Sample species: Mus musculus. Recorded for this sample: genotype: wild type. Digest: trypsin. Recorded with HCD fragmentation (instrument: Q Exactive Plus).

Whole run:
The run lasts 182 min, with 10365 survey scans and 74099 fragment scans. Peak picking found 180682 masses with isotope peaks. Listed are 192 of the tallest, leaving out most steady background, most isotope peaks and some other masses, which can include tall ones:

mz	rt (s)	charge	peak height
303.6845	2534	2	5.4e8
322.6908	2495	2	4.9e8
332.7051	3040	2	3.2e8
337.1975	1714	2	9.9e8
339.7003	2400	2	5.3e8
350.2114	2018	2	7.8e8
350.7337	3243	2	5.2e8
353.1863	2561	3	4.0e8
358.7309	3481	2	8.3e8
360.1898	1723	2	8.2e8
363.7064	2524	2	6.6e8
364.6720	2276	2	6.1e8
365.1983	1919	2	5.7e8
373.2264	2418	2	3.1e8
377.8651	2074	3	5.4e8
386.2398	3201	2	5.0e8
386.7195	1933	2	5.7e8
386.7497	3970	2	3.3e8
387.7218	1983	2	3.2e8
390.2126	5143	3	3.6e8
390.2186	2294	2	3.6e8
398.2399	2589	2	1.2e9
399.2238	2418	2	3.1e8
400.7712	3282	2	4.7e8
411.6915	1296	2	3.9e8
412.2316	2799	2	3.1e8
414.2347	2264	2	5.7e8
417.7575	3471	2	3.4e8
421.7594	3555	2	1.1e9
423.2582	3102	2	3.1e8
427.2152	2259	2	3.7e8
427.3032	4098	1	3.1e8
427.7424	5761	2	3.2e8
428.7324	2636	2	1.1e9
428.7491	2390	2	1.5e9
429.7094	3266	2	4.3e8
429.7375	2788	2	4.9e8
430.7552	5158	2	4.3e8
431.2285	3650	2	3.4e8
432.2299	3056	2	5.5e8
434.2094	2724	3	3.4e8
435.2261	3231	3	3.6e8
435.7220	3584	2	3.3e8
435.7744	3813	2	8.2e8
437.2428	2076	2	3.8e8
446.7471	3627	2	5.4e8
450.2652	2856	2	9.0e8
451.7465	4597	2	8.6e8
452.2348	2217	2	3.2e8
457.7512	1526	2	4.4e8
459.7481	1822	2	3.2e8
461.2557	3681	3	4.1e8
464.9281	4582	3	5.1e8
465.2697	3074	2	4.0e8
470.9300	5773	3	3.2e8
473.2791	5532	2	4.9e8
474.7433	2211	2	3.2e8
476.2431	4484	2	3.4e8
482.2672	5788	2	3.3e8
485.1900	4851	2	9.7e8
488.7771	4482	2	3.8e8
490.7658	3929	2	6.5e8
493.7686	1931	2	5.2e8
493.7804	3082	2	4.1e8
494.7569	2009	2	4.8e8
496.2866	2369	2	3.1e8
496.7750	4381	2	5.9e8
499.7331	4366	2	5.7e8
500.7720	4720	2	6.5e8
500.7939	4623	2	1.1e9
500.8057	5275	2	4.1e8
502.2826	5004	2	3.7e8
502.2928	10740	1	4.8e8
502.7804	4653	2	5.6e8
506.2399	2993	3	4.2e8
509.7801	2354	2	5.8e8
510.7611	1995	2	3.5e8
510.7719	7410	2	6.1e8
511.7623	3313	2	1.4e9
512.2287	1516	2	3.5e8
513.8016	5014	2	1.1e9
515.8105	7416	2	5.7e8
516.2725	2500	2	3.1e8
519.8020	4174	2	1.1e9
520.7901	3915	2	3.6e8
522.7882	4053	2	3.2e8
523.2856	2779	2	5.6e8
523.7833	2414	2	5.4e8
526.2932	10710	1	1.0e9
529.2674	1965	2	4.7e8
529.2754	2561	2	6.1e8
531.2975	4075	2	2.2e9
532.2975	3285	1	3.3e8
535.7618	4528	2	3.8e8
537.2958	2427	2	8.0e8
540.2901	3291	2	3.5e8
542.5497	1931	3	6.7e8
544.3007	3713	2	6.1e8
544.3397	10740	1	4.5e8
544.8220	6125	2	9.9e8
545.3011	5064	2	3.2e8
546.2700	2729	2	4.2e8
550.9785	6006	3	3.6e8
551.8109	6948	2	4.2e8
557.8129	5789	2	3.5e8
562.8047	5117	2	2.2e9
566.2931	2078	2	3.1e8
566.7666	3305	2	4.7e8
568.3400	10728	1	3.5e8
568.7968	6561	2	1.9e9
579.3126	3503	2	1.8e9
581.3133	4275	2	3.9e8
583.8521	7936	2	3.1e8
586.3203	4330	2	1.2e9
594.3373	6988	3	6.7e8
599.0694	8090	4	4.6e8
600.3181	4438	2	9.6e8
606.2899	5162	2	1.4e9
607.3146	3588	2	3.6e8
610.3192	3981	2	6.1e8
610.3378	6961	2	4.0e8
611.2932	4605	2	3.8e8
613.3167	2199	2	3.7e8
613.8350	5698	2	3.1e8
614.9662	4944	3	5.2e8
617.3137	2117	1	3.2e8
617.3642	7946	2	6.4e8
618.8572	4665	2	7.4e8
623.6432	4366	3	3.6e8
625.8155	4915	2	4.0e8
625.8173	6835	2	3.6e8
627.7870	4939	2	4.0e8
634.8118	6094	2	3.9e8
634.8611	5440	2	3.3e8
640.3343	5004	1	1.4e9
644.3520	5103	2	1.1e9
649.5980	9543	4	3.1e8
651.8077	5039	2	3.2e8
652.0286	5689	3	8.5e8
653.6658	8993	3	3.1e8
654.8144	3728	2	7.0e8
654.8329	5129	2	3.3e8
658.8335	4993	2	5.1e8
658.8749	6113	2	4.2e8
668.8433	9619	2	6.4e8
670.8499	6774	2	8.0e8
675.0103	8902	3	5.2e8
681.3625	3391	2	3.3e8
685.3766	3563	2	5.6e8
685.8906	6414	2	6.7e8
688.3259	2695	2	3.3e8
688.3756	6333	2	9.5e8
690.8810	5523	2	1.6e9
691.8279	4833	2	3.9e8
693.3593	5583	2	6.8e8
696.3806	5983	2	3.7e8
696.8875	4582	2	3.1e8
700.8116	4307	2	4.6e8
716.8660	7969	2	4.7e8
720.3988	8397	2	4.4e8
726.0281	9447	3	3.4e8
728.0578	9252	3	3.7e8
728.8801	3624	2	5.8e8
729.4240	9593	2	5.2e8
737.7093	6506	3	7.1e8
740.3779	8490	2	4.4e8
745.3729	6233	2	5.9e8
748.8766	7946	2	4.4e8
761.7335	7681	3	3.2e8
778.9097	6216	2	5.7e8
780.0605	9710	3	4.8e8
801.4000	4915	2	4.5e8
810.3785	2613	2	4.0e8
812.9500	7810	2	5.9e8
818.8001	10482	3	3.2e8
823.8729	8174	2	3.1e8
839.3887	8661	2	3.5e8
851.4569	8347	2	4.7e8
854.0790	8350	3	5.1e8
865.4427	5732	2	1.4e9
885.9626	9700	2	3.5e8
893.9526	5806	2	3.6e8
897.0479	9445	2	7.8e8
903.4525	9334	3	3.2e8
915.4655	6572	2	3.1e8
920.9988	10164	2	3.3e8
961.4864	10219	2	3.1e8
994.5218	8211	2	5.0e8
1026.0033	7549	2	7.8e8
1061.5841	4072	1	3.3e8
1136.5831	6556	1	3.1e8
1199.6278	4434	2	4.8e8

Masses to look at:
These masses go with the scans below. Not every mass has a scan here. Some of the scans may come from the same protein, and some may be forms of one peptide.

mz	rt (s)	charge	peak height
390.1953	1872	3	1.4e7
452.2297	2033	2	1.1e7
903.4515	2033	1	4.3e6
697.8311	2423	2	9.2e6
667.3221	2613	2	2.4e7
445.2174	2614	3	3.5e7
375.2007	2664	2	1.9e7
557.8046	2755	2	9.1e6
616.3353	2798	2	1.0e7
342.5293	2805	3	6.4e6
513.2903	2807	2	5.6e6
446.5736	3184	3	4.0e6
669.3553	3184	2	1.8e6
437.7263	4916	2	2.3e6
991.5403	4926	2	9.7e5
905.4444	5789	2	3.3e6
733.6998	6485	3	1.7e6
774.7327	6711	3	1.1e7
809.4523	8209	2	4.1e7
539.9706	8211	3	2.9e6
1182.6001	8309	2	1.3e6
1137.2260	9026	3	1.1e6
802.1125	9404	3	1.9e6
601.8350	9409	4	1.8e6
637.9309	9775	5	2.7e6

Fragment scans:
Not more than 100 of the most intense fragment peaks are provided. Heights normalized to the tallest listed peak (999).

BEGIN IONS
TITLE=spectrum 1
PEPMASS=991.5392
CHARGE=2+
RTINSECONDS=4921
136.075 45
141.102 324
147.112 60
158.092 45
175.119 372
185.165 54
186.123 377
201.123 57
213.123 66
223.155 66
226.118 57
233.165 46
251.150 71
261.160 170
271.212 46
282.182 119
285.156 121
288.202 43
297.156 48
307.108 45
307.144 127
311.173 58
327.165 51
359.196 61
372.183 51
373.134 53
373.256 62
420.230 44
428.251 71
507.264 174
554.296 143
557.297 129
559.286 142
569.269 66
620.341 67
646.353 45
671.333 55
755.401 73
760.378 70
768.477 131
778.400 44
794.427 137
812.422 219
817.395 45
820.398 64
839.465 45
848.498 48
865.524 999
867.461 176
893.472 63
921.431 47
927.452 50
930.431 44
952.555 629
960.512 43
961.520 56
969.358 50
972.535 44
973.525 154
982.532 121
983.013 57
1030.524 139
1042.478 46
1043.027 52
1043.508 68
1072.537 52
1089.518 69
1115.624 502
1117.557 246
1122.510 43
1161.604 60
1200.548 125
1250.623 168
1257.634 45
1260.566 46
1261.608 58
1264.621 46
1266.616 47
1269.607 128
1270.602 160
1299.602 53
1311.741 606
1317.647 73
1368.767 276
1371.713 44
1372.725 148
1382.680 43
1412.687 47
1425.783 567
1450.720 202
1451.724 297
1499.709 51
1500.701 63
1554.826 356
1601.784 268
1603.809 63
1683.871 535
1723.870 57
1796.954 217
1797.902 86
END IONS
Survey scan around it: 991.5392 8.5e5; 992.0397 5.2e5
Peaks accounted for: 136.08 -> Imm-Y, 158.09 -> y1-NH3+, 175.12 -> y1+, 271.21 -> a2+, 282.18 -> b2-NH3+, 297.16 -> int PAQ, 311.17 -> int GGPV, 373.13 -> int EEGG, 373.26 -> y3+, 428.25 -> b3+, 557.30 -> b4+, 559.29 -> b10++, 671.33 -> b6+, 768.48 -> y7+, 839.47 -> a8+, 848.50 -> y8-NH3+, 865.52 -> y8+, 867.46 -> b8+, 952.56 -> y9+, 982.53 -> prec-H2O++, 983.01 -> prec-NH3++, 1030.52 -> b9+, 1115.62 -> y10+, 1117.56 -> b10+, 1311.74 -> y12+, 1368.77 -> y13+, 1382.68 -> b13+, 1425.78 -> y14+, 1554.83 -> y15+, 1683.87 -> y16+, 1796.95 -> y17+
Ranked matches:
* K[Carbamidomethyl]LEEGGPVYSPPAQVVVR, probability 0.50
* [Carbamidomethyl]-KLEEGGPVYSPPAQVVVR, probability 0.40

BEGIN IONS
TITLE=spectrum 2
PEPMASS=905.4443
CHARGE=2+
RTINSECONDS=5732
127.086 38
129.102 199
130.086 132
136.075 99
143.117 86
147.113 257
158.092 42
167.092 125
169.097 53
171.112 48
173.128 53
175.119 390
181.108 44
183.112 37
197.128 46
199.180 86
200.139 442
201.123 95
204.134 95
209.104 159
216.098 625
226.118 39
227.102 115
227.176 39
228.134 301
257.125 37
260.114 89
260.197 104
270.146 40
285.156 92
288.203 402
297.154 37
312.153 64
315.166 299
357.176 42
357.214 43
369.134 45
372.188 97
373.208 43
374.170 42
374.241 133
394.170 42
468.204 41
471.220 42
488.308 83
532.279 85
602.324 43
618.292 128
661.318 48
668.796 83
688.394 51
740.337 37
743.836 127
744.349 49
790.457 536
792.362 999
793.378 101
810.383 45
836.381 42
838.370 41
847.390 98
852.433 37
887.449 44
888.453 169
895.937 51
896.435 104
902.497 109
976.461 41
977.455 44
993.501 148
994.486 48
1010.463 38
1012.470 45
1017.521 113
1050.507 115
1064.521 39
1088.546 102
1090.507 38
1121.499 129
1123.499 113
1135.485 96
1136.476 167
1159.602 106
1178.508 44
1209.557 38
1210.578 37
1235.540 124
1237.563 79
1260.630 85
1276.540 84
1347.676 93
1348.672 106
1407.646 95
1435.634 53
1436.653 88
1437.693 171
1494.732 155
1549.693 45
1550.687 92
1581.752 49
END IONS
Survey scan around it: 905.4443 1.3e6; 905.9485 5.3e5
Peaks accounted for: 129.10 -> y1-H2O+, 130.09 -> y1-NH3+, 147.11 -> y1+, 216.10 -> b2+, 260.20 -> y2+, 297.15 -> b3-H2O+, 315.17 -> b3+, 357.18 -> int QVE, 488.31 -> y4+, 852.43 -> y16-H2O++, 896.44 -> prec-NH3++, 902.50 -> y8+, 1017.52 -> y9+, 1088.55 -> y10+, 1159.60 -> y11+, 1260.63 -> y12+, 1347.68 -> y13+, 1348.67 -> y13+ 13C, 1494.73 -> y14+
Ranked matches:
* SQVFSTAADGQTQVEIK via the M+1 peak, probability 0.85

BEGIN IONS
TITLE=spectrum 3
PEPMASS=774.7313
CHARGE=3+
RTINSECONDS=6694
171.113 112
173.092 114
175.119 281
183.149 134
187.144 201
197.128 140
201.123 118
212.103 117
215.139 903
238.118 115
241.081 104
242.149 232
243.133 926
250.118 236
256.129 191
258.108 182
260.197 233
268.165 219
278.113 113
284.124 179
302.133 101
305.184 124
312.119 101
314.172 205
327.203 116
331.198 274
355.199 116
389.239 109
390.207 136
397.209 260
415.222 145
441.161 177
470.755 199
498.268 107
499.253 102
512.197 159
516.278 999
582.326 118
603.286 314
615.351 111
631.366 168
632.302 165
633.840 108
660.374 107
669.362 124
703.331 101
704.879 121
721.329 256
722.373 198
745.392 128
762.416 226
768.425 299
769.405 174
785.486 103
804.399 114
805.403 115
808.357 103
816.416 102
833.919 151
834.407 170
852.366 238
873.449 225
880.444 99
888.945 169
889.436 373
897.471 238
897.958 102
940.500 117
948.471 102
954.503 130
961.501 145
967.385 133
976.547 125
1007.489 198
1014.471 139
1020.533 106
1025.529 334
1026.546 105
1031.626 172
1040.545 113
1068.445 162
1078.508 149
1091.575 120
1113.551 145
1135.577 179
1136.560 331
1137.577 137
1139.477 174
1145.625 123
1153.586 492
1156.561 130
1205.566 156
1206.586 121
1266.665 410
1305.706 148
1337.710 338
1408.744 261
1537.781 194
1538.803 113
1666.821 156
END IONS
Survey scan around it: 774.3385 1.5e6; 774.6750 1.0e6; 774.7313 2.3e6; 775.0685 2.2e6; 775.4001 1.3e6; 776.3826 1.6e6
Peaks accounted for: 173.09 -> int AT, 215.14 -> a2+, 242.15 -> int LQ, 243.13 -> b2+, 258.11 -> int QE, 260.20 -> y2+, 284.12 -> int EAT-H2O, 302.13 -> int EAT, 314.17 -> b3+, 389.24 -> y3+, 397.21 -> b4-H2O+, 415.22 -> b4+, 499.25 -> int IQQE, 631.37 -> y5+, 633.84 -> y10++, 669.36 -> y11++, 704.88 -> y12++, 768.43 -> y6+, 769.41 -> y13++, 833.92 -> y14++, 880.44 -> y7-NH3+, 888.95 -> y15-H2O++, 889.44 -> y15-NH3++, 897.47 -> y7+, 897.96 -> y15++, 954.50 -> y16++, 1025.53 -> y8+, 1040.55 -> y18++, 1135.58 -> y9-H2O+, 1136.56 -> y9-NH3+, 1153.59 -> y9+, 1266.67 -> y10+, 1337.71 -> y11+, 1408.74 -> y12+, 1537.78 -> y13+, 1666.82 -> y14+
Ranked matches:
* LEATLQEEAAIQQEHLEELK, probability 0.99

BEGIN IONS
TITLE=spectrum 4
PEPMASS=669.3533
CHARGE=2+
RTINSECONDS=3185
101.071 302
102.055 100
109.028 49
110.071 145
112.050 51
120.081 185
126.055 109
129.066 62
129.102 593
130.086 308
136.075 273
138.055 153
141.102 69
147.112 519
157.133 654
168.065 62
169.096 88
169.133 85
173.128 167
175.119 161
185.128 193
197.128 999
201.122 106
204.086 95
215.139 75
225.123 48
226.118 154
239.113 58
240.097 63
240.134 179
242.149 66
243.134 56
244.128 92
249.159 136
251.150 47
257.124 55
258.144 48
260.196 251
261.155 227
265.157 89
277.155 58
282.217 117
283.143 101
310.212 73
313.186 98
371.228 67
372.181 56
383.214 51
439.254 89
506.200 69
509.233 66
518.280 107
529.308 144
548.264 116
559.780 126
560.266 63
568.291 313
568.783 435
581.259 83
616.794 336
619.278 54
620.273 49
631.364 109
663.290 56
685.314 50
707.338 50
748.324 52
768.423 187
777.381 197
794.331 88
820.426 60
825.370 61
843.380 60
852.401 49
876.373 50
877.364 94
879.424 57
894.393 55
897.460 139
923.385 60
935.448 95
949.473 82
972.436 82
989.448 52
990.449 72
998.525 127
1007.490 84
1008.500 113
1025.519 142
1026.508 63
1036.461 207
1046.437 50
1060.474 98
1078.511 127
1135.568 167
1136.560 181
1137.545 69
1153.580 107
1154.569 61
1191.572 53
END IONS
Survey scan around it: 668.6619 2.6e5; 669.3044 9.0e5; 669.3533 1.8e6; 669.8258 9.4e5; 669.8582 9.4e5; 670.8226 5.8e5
Relative to scan 3, the neutral mass is about 984.48 Da lighter. The peaks in common include scan 3's y2+, y5+, y6+, y7+, y8+ and y9+.
Peaks accounted for: 101.07 -> Imm-Q, 102.06 -> Imm-E, 110.07 -> Imm-H, 129.10 -> y1-H2O+, 130.09 -> y1-NH3+, 147.11 -> y1+, 157.13 -> a2+, 185.13 -> b2+, 260.20 -> y2+, 313.19 -> b3+, 371.23 -> y3-H2O+, 509.23 -> int EHLE, 518.28 -> y4+, 568.29 -> y9-H2O++, 568.78 -> y9-NH3++, 631.36 -> y5+, 707.34 -> b6+, 768.42 -> y6+, 820.43 -> b7+, 897.46 -> y7+, 949.47 -> b8+, 1008.50 -> y8-NH3+, 1025.52 -> y8+, 1078.51 -> b9+, 1135.57 -> y9-H2O+, 1136.56 -> y9-NH3+, 1153.58 -> y9+
Ranked matches:
* AIQQEHLEELK, probability 0.99

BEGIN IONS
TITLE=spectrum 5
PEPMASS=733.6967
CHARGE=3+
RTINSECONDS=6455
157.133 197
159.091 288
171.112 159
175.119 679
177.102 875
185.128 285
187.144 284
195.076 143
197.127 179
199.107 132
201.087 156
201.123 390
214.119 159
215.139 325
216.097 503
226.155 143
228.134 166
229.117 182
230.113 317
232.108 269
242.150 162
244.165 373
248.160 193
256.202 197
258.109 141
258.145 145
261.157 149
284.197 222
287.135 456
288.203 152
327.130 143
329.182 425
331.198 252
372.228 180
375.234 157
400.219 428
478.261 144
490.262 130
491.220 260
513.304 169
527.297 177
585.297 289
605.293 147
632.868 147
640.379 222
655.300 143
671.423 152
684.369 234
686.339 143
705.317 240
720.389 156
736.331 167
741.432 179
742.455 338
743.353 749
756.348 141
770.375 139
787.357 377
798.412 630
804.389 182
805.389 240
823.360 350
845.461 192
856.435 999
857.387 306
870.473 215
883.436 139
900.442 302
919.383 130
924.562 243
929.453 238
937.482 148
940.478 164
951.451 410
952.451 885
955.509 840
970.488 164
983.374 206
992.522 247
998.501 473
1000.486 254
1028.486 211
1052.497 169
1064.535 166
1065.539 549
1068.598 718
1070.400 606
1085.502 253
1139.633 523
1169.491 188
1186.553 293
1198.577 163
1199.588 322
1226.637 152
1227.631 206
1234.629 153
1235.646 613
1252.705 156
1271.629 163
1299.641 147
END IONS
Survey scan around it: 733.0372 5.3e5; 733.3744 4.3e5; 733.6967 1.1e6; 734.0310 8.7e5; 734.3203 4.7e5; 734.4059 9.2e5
Peaks accounted for: 248.16 -> y2+, 585.30 -> b5+, 684.37 -> b6+, 787.36 -> y6+, 798.41 -> b7+, 900.44 -> y7+, 929.45 -> b8+, 1000.49 -> b9+, 1186.55 -> b11+, 1199.59 -> y10+, 1299.64 -> b12+
Ranked matches:
* ERVEAVNMAEGIIH[Carbamidomethyl]DTETK, probability 0.30
* ERVEAVNMAEGIIHDTE[Carbamidomethyl]TK, probability 0.05

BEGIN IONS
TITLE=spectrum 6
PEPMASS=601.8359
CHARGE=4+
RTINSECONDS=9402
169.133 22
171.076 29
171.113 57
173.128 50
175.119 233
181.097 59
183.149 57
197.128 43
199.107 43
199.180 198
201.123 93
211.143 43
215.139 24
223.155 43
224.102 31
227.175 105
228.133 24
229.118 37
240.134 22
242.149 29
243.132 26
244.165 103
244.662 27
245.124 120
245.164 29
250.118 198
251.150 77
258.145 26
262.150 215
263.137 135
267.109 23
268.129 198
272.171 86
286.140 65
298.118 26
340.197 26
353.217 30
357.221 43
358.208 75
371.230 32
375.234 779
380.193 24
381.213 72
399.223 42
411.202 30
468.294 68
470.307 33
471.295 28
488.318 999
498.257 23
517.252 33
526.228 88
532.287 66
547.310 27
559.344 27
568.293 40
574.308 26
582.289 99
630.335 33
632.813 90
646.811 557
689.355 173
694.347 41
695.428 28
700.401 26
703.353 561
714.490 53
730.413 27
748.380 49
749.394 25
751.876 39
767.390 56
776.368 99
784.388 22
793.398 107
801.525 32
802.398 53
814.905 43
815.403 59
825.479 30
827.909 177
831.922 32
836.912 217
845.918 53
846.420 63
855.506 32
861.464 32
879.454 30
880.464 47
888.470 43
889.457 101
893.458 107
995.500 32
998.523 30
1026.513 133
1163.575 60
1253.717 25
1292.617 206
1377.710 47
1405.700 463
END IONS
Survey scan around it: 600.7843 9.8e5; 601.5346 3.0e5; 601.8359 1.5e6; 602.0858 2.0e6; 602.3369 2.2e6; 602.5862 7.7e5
Peaks accounted for: 171.11 -> int PT-CO, 173.13 -> int SL-CO, 175.12 -> y1+, 181.10 -> int PT-H2O, 183.15 -> int IP-CO, 199.11 -> int PT, 199.18 -> int LL-CO, 201.12 -> int SL, 211.14 -> int IP, 215.14 -> int EI-CO, 223.16 -> int LH-CO, 227.18 -> int LL, 229.12 -> int LD, 243.13 -> int EI, 244.66 -> y4++, 245.12 -> y2-NH3+, 251.15 -> int LH, 262.15 -> y2+, 267.11 -> int HE, 268.13 -> int PTS-H2O, 286.14 -> int PTS, 298.12 -> b2+, 357.22 -> y3-H2O+, 358.21 -> y3-NH3+, 375.23 -> y3+, 380.19 -> int HEI, 399.22 -> int IPTS, 411.20 -> b3+, 470.31 -> y4-H2O+, 471.30 -> y4-NH3+, 488.32 -> y4+, 517.25 -> int LHHE, 526.23 -> b4+, 582.29 -> b9++, 646.81 -> b10++, 694.35 -> b11-H2O++, 703.35 -> b11++, 714.49 -> y6+, 748.38 -> a6+, 751.88 -> b12++, 776.37 -> b6+, 793.40 -> b13-H2O++, 801.53 -> y7+, 802.40 -> b13++, 836.91 -> b14-H2O++, 845.92 -> b14++, 846.42 -> b14++ 13C, 861.46 -> a7+, 889.46 -> b7+, 893.46 -> b15-H2O++, 998.52 -> a8+, 1026.51 -> b8+, 1163.58 -> b9+, 1292.62 -> b10+, 1377.71 -> a11+, 1405.70 -> b11+
Ranked matches:
* [Gln->pyro-Glu]-QWLDLHLHHEIPTSLLILSR, probability 0.99

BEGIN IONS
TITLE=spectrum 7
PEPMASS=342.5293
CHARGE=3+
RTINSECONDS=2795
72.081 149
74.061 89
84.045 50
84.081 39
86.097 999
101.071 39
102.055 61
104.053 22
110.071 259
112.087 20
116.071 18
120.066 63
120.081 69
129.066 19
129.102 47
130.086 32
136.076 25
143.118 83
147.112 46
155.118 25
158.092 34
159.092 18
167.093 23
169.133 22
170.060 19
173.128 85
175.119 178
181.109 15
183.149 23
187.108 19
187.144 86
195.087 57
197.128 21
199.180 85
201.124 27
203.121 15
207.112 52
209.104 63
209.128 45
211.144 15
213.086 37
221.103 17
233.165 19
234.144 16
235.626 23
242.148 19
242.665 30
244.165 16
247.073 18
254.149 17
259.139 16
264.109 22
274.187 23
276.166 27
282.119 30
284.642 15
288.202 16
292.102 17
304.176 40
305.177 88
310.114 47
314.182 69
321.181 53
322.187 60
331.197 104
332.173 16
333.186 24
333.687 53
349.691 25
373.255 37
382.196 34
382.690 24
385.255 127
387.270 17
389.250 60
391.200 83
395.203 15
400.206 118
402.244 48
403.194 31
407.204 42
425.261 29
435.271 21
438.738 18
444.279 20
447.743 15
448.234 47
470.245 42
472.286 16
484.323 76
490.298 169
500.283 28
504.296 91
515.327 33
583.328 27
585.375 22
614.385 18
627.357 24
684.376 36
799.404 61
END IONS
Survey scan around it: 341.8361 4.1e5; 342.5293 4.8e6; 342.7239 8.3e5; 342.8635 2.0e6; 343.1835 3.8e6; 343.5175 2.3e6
Peaks accounted for: 74.06 -> Imm-T, 86.10 -> Imm-L/I, 110.07 -> Imm-H, 112.09 -> Imm-R-NH3, 158.09 -> y1-NH3+, 167.09 -> int GH-CO, 175.12 -> y1+, 195.09 -> int GH, 199.18 -> a2+, 259.14 -> y2-NH3+, 276.17 -> y2+, 305.18 -> y5-H2O++, 310.11 -> int N[Deamidated]GH, 314.18 -> y5++, 333.69 -> y6-H2O++, 382.20 -> b4-NH3+, 389.25 -> y3+, 391.20 -> y7-H2O++, 400.21 -> y7++, 447.74 -> y8-H2O++, 448.23 -> y8-NH3++, 472.29 -> y4-H2O+, 490.30 -> y4+, 627.36 -> y5+, 684.38 -> y6+, 799.40 -> y7+
Ranked matches:
* ILN[Deamidated]GHTLTR, probability 0.99

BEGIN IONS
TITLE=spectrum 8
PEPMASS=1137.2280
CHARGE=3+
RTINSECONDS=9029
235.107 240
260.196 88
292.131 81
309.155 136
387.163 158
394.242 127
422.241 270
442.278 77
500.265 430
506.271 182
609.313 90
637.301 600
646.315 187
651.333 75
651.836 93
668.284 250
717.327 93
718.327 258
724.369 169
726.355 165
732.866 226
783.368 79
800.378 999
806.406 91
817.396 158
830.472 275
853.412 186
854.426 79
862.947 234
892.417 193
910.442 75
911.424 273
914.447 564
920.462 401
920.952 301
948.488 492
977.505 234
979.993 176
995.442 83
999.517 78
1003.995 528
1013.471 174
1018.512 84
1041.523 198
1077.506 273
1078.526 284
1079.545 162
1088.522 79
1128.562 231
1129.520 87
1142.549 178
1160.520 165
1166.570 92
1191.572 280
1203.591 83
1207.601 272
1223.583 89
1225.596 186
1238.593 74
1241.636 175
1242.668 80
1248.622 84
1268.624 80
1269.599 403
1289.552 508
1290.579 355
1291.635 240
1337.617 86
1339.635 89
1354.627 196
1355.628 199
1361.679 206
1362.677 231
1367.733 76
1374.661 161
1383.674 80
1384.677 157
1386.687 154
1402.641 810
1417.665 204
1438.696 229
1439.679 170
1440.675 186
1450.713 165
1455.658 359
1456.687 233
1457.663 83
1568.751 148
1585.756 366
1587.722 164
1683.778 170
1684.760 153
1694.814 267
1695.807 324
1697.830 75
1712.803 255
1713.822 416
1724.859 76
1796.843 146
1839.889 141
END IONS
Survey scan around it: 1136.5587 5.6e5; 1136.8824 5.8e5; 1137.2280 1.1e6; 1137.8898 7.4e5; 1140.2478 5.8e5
Peaks accounted for: 387.16 -> b3+, 609.31 -> a5+, 637.30 -> b5+, 651.33 -> b12++, 651.84 -> b12++ 13C, 717.33 -> b6-NH3+, 718.33 -> y6+, 732.87 -> b13++, 800.38 -> y7-NH3+, 806.41 -> b14++, 817.40 -> y7+, 854.43 -> b15-NH3++, 862.95 -> b15++, 914.45 -> y8+, 920.46 -> b16++, 948.49 -> b8+, 1018.51 -> b18-H2O++, 1077.51 -> y9+, 1191.57 -> y10+, 1238.59 -> b21-H2O++, 1337.62 -> y11-NH3+, 1354.63 -> y11+, 1355.63 -> y11+ 13C, 1455.66 -> y12+, 1568.75 -> y13+, 1683.78 -> y14+, 1724.86 -> b15+, 1796.84 -> y15+, 1839.89 -> b16+
Ranked matches:
* RDDLHPTLPAGQYFLN[Deamidated]ITYNYPVHSFDGR via the M+2 peak, probability 0.90

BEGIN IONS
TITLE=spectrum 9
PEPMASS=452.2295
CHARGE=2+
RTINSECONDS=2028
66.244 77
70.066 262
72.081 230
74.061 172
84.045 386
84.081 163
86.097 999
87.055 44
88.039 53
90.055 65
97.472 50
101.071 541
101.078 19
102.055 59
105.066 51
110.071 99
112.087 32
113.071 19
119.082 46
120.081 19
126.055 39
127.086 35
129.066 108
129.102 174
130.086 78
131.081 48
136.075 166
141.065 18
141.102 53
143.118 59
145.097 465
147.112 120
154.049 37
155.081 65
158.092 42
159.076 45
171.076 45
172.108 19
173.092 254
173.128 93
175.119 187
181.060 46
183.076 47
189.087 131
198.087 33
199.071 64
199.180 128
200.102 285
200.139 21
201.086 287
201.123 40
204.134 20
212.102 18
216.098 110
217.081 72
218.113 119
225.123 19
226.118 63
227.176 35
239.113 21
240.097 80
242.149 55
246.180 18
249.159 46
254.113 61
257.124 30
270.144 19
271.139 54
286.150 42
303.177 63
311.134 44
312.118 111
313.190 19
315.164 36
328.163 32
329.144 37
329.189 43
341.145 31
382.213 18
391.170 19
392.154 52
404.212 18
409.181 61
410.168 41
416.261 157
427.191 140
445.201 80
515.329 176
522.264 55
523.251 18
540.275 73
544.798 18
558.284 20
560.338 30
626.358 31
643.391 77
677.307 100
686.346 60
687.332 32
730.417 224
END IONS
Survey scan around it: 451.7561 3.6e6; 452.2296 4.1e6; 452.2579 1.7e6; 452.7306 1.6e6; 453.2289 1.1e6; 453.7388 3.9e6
Peaks accounted for: 84.05 -> Imm-Q-NH3, 86.10 -> Imm-L/I, 90.06 -> y1+, 101.07 -> a1+, 172.11 -> a2+, 183.08 -> b2-NH3+, 200.10 -> b2+, 201.09 -> y2-NH3+, 218.11 -> y2+, 254.11 -> b3-NH3+, 271.14 -> b3+, 328.16 -> y3-H2O+, 329.14 -> y3-NH3+, 341.15 -> b4-NH3+, 427.19 -> b5-H2O+, 445.20 -> b5+, 540.28 -> b6-H2O+, 558.28 -> b6+, 686.35 -> b7+, 687.33 -> y7-NH3+
Ranked matches:
* QAASSLQQA, probability 0.99

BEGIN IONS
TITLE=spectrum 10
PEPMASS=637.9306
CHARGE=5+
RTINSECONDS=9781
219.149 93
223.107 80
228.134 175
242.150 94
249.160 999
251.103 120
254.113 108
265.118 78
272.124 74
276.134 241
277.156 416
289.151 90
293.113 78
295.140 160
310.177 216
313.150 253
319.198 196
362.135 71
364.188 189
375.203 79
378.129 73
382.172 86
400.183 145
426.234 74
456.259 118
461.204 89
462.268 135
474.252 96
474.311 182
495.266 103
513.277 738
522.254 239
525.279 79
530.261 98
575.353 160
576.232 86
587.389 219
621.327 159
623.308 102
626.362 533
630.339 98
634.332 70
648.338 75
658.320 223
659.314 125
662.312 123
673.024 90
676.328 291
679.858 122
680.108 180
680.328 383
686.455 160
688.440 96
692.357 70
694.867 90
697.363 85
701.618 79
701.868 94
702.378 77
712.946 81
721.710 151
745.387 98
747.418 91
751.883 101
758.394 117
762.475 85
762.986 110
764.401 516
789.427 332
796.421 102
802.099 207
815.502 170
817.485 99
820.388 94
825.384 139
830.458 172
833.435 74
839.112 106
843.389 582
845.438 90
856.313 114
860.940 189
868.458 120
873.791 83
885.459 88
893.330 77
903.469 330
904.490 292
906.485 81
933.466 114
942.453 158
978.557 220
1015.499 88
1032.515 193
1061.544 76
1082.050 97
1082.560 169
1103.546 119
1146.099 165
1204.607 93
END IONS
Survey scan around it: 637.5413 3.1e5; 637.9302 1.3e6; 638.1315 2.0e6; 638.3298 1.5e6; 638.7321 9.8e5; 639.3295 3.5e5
Peaks accounted for: 242.15 -> int IGA, 249.16 -> a2+, 254.11 -> int SPS-H2O, 272.12 -> int SPS, 276.13 -> int GAF, 277.16 -> b2+, 295.14 -> int PSQ-H2O, 313.15 -> int PSQ, 319.20 -> y3+, 364.19 -> b3+, 375.20 -> int GAFV, 400.18 -> int SPSQ, 426.23 -> int PSQI, 456.26 -> y4+, 495.27 -> y5-H2O+, 513.28 -> y5+, 530.26 -> b5-H2O+, 626.36 -> y6+, 634.33 -> prec-H2O^5, 648.34 -> a6+, 658.32 -> b6-H2O+, 659.31 -> b6-NH3+, 676.33 -> b6+, 789.43 -> b7+, 885.46 -> y8-H2O+, 903.47 -> y8+, 1015.50 -> y9-NH3+, 1032.52 -> y9+, 1061.54 -> y18++, 1103.55 -> y10+, 1204.61 -> y11+
Ranked matches:
* LYSPSQIGAFVLMKMK[Carboxymethyl]ETAENYLGHTAK, probability 0.15
* LYSPSQIGAFVLMK[Carboxymethyl]MKETAENYLGHTAK, probability 0.15

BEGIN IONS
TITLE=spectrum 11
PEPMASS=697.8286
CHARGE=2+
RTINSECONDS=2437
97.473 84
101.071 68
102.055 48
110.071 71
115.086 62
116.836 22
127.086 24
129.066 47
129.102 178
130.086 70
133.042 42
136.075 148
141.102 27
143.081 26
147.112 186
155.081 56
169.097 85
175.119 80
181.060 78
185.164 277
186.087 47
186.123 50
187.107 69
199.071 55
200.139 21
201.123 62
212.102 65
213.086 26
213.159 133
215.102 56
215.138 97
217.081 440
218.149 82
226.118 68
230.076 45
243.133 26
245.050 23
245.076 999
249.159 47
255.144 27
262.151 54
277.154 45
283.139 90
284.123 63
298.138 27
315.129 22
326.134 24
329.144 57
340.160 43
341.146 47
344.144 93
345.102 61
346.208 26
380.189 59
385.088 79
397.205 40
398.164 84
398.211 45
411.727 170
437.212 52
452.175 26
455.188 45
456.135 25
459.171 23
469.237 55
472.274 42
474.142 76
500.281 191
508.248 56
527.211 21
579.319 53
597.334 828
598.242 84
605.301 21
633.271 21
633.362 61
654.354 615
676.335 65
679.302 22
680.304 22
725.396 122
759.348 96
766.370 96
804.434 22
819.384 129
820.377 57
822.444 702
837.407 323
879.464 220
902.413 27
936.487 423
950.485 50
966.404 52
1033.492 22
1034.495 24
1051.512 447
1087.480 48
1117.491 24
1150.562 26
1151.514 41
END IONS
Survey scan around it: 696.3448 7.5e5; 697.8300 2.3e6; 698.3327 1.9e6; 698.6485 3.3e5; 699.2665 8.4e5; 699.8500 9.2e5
Peaks accounted for: 101.07 -> int AG-CO, 102.06 -> Imm-E, 115.09 -> int AA-CO, 127.09 -> int GP-CO, 129.07 -> int AG, 129.10 -> y1-H2O+, 130.09 -> y1-NH3+, 141.10 -> int PA-CO, 143.08 -> int AA, 147.11 -> y1+, 155.08 -> int GP, 169.10 -> int PA, 186.09 -> int GGA, 187.11 -> int VD-CO, 200.14 -> y2-H2O+, 201.12 -> y2-NH3+, 212.10 -> int GGP, 215.10 -> int VD, 217.08 -> a2+, 218.15 -> y2+, 226.12 -> int GPA, 230.08 -> int DGG, 245.08 -> b2+, 283.14 -> int GGPA, 326.13 -> b3-H2O+, 329.14 -> int VDGG, 344.14 -> b3+, 346.21 -> y4+, 380.19 -> int PPGGA, 411.73 -> y10++, 459.17 -> b4+, 500.28 -> y6+, 597.33 -> y7+, 654.35 -> y8+, 725.40 -> y9+, 822.44 -> y10+, 879.46 -> y11+, 936.49 -> y12+, 1034.50 -> y13-NH3+, 1051.51 -> y13+
Ranked matches:
* DEVDGGPAGPPGGAAK, probability 0.99

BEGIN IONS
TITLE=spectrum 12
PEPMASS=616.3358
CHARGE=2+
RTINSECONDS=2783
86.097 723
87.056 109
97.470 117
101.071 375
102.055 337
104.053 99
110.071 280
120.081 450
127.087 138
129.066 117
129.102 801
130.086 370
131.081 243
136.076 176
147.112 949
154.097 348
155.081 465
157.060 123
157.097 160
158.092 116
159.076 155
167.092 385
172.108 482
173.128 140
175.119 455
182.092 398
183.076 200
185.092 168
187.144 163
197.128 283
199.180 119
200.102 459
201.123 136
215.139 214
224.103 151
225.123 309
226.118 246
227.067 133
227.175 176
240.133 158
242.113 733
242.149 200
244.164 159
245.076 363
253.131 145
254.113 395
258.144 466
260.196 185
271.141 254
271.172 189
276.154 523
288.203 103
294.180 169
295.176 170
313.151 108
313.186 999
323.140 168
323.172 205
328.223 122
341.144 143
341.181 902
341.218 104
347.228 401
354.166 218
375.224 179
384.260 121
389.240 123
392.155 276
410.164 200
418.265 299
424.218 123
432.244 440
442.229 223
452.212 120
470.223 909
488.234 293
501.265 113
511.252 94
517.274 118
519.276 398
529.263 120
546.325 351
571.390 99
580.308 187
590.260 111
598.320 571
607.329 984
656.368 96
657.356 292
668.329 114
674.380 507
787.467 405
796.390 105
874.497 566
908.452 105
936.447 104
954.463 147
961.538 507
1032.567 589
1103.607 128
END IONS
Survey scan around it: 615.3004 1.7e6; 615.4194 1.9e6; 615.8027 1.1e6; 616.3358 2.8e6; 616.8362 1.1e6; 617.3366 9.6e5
Relative to scan 9, this peptide measures about 328.21 Da heavier. The peaks in common include that scan's b2+ and b3+. Moved by the same mass: that scan's y1+ to 418.27 (y4+ here), y2+ to 546.33 (y5+ here).
Peaks accounted for: 86.10 -> Imm-L/I, 101.07 -> a1+, 129.10 -> y1-H2O+, 130.09 -> y1-NH3+, 147.11 -> y1+, 172.11 -> a2+, 182.09 -> b2-H2O+, 183.08 -> b2-NH3+, 200.10 -> b2+, 253.13 -> b3-H2O+, 254.11 -> b3-NH3+, 260.20 -> y2+, 271.14 -> b3+, 341.14 -> b4-NH3+, 347.23 -> y3+, 418.27 -> y4+, 546.33 -> y5+, 607.33 -> prec-H2O++, 656.37 -> y6-H2O+, 657.36 -> y6-NH3+, 668.33 -> b7-H2O+, 674.38 -> y6+, 787.47 -> y7+, 796.39 -> b8-H2O+, 874.50 -> y8+, 954.46 -> b10-H2O+, 961.54 -> y9+, 1032.57 -> y10+, 1103.61 -> y11+
Ranked matches:
* QAASSLQQASLK, probability 0.99

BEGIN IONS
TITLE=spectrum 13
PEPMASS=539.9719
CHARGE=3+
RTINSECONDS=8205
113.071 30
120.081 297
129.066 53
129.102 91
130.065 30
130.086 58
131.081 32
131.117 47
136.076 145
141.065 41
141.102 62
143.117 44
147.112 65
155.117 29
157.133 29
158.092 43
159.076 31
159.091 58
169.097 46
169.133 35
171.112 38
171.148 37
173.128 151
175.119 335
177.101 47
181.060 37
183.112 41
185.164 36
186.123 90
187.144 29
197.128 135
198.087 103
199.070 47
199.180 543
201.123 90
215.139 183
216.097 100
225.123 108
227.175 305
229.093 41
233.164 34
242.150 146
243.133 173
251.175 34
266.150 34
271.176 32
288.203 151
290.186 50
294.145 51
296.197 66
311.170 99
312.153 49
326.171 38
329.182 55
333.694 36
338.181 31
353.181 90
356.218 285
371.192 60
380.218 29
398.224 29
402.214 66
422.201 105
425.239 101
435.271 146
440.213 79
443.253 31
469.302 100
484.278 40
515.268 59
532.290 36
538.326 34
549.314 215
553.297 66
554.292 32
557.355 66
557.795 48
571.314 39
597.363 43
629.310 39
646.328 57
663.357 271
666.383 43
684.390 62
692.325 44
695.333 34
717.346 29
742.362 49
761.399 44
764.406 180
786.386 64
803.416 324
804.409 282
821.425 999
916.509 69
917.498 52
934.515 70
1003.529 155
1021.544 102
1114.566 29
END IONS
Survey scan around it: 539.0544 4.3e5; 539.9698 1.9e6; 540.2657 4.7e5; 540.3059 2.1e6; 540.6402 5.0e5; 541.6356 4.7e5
Peaks accounted for: 120.08 -> Imm-F, 131.08 -> int GT-CO, 141.07 -> int GT-H2O, 143.12 -> int IG-CO, 158.09 -> y1-NH3+, 159.08 -> int GT, 171.11 -> int IG, 173.13 -> int SI-CO, 175.12 -> y1+, 183.11 -> int SI-H2O, 198.09 -> int QS-H2O, 199.18 -> a2+, 201.12 -> int SI, 215.14 -> int LE-CO, 216.10 -> int QS, 225.12 -> int LE-H2O, 227.18 -> b2+, 229.09 -> int NN, 242.15 -> int LQ, 243.13 -> int LE, 271.18 -> y2-NH3+, 288.20 -> y2+, 311.17 -> int LQS-H2O, 329.18 -> int LQS, 353.18 -> int ELQ-H2O, 356.22 -> b3+, 371.19 -> int ELQ, 402.21 -> y7-H2O++, 435.27 -> y3+, 469.30 -> b4+, 484.28 -> int LELQ, 532.29 -> y4-NH3+, 549.31 -> y4+, 597.36 -> b5+, 646.33 -> y5-NH3+, 663.36 -> y5+, 666.38 -> b6-H2O+, 684.39 -> b6+, 764.41 -> y6+, 803.42 -> y7-H2O+, 821.43 -> y7+, 934.52 -> y8+, 1003.53 -> y9-H2O+, 1021.54 -> y9+
Ranked matches:
* LLELQSIGTNNFLR, probability 0.99

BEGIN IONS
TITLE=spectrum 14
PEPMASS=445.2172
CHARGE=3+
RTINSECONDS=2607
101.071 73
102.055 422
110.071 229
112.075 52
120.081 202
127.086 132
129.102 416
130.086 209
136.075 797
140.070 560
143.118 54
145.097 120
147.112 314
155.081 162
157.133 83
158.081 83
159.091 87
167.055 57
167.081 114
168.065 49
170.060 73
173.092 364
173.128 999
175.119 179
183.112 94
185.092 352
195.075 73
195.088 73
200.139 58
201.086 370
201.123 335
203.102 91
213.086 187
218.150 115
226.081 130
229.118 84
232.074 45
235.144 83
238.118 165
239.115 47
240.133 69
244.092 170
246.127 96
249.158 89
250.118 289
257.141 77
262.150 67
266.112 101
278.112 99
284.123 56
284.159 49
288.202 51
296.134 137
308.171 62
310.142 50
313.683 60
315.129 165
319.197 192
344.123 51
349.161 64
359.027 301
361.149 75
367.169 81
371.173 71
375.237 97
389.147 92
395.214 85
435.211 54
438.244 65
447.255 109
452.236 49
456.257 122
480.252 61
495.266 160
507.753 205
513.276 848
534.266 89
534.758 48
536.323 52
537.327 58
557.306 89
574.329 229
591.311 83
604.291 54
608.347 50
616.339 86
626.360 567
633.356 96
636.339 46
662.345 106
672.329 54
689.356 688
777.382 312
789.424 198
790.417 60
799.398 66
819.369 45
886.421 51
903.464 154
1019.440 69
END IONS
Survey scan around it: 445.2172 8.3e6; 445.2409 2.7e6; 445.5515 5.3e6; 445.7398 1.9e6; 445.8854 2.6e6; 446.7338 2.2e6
Peaks accounted for: 102.06 -> a1+, 110.07 -> Imm-H, 129.10 -> y1-H2O+, 130.09 -> y1-NH3+, 136.08 -> Imm-Y, 147.11 -> y1+, 200.14 -> y2-H2O+, 201.12 -> y2-NH3+, 203.10 -> a2+, 213.09 -> b2-H2O+, 218.15 -> y2+, 257.14 -> y5++, 284.12 -> b3-H2O+, 296.13 -> int GHT, 308.17 -> int LGH, 313.68 -> y6++, 315.13 -> int AEN, 319.20 -> y3+, 367.17 -> int GHTA, 395.21 -> y7++, 438.24 -> y4-H2O+, 452.24 -> y8++, 456.26 -> y4+, 495.27 -> y5-H2O+, 507.75 -> y9-H2O++, 513.28 -> y5+, 608.35 -> y6-H2O+, 626.36 -> y6+, 789.42 -> y7+, 903.46 -> y8+
Ranked matches:
* ETAENYLGHTAK, probability 0.99

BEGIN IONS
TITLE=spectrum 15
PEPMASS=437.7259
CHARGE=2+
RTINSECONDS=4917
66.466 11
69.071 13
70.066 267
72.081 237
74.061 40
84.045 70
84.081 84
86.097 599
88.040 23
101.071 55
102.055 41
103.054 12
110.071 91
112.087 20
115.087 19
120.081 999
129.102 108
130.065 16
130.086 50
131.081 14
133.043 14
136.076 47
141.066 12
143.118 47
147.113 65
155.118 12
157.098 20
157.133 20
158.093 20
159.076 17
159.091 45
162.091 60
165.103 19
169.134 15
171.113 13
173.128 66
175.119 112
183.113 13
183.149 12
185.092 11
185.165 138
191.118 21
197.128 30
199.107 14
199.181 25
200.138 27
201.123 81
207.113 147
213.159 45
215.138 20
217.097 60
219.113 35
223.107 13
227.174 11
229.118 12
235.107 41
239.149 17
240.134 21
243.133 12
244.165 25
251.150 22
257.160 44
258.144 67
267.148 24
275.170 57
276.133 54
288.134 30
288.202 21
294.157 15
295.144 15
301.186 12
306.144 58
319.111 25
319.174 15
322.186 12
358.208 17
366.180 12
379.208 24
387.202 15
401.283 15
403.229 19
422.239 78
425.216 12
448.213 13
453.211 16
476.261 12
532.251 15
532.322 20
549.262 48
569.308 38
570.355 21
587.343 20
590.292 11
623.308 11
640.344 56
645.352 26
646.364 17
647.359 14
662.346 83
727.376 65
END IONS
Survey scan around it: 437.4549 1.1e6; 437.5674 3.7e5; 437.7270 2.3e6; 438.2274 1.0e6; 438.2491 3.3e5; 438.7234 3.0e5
Peaks accounted for: 84.05 -> Imm-Q-NH3, 84.08 -> Imm-K-NH3, 101.07 -> Imm-Q, 120.08 -> Imm-F, 129.10 -> y1-H2O+, 130.09 -> y1-NH3+, 147.11 -> y1+, 207.11 -> a2+, 217.10 -> b2-H2O+, 235.11 -> b2+, 257.16 -> y2-H2O+, 258.14 -> y2-NH3+, 275.17 -> y2+, 288.13 -> b3-H2O+, 306.14 -> b3+, 366.18 -> int AFF, 422.24 -> y3+, 425.22 -> a4+, 453.21 -> b4+, 569.31 -> y4+, 640.34 -> y5+, 727.38 -> y6+
Ranked matches:
* FSAFFQK, probability 0.99

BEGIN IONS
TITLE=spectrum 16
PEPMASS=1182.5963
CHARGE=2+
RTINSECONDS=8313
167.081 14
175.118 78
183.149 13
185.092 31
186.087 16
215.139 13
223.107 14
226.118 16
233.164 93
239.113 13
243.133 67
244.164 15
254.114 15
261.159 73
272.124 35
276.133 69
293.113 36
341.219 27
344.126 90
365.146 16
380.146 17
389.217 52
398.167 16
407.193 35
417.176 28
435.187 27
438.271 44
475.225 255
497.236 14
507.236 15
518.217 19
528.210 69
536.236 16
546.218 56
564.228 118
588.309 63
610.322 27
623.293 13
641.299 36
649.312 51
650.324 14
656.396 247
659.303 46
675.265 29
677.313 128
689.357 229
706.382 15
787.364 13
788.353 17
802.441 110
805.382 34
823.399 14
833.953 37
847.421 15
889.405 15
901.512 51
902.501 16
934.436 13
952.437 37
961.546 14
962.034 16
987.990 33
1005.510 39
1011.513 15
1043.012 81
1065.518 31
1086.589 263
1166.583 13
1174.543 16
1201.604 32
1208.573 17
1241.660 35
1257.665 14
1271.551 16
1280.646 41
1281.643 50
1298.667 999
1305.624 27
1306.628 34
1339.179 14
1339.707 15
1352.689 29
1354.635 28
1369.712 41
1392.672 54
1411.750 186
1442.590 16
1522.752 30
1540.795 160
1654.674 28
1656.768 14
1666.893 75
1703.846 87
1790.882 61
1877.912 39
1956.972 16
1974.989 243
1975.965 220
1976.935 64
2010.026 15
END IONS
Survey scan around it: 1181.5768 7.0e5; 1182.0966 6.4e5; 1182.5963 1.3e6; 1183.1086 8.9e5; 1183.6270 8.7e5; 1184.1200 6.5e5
Peaks accounted for: no ion series assigned
Ranked matches: unidentified

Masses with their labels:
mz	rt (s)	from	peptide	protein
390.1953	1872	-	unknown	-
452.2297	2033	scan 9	QAASSLQQA	Hspa9
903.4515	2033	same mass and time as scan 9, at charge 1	QAASSLQQA	Hspa9
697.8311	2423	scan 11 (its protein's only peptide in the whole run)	DEVDGGPAGPPGGAAK	Tmem30a (rests on one peptide)
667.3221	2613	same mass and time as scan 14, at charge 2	ETAENYLGHTAK	Hspa9
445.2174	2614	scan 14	ETAENYLGHTAK	Hspa9
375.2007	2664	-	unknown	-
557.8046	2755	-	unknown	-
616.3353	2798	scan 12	QAASSLQQASLK	Hspa9
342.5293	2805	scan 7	ILN[Deamidated]GHTLTR	Letm1
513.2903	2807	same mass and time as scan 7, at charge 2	ILN[Deamidated]GHTLTR	Letm1
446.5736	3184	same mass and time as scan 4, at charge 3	AIQQEHLEELK	Letm1
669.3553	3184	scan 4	AIQQEHLEELK	Letm1
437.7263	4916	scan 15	FSAFFQK	Letm1
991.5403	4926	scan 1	K[Carbamidomethyl]LEEGGPVYSPPAQVVVR (site uncertain)	Letm1
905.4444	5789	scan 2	SQVFSTAADGQTQVEIK via the M+1 peak	Hspa9
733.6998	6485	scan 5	ERVEAVNMAEGIIH[Carbamidomethyl]DTETK (only a guess)	Hspa9, if the peptide is right
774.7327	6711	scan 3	LEATLQEEAAIQQEHLEELK	Letm1
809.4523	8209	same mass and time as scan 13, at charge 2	LLELQSIGTNNFLR	Letm1
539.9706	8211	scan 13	LLELQSIGTNNFLR	Letm1
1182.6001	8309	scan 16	unknown	-
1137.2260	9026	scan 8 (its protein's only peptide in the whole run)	RDDLHPTLPAGQYFLN[Deamidated]ITYNYPVHSFDGR via the M+2 peak	Tmem30a (rests on one peptide)
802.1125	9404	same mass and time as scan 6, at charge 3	[Gln->pyro-Glu]-QWLDLHLHHEIPTSLLILSR	Letm1
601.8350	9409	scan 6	[Gln->pyro-Glu]-QWLDLHLHHEIPTSLLILSR	Letm1
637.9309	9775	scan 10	LYSPSQIGAFVLMKMK[Carboxymethyl]ETAENYLGHTAK (only a guess)	Hspa9, if the peptide is right

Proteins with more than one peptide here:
- Scans 1, 3, 4, 6, 7, 13 and 15: 7 peptides of Mitochondrial proton/calcium exchanger protein (Letm1, Q9Z2I0). These scans cover residues 132-149, 184-192, 285-291, 331-344, 399-418 and 465-484 of its 738 residues.
- Scans 2, 9, 12 and 14: 4 peptides of Stress-70 protein, mitochondrial (Hspa9, P38647). These scans cover residues 176-187, 469-485 and 635-646 of its 679 residues. Scans 5 and 10 may belong here too.
- Scans 8 and 11: 2 peptides of Cell cycle control protein 50A (Tmem30a, Q8VEK0). These scans cover residues 9-24 and 282-310 of its 364 residues.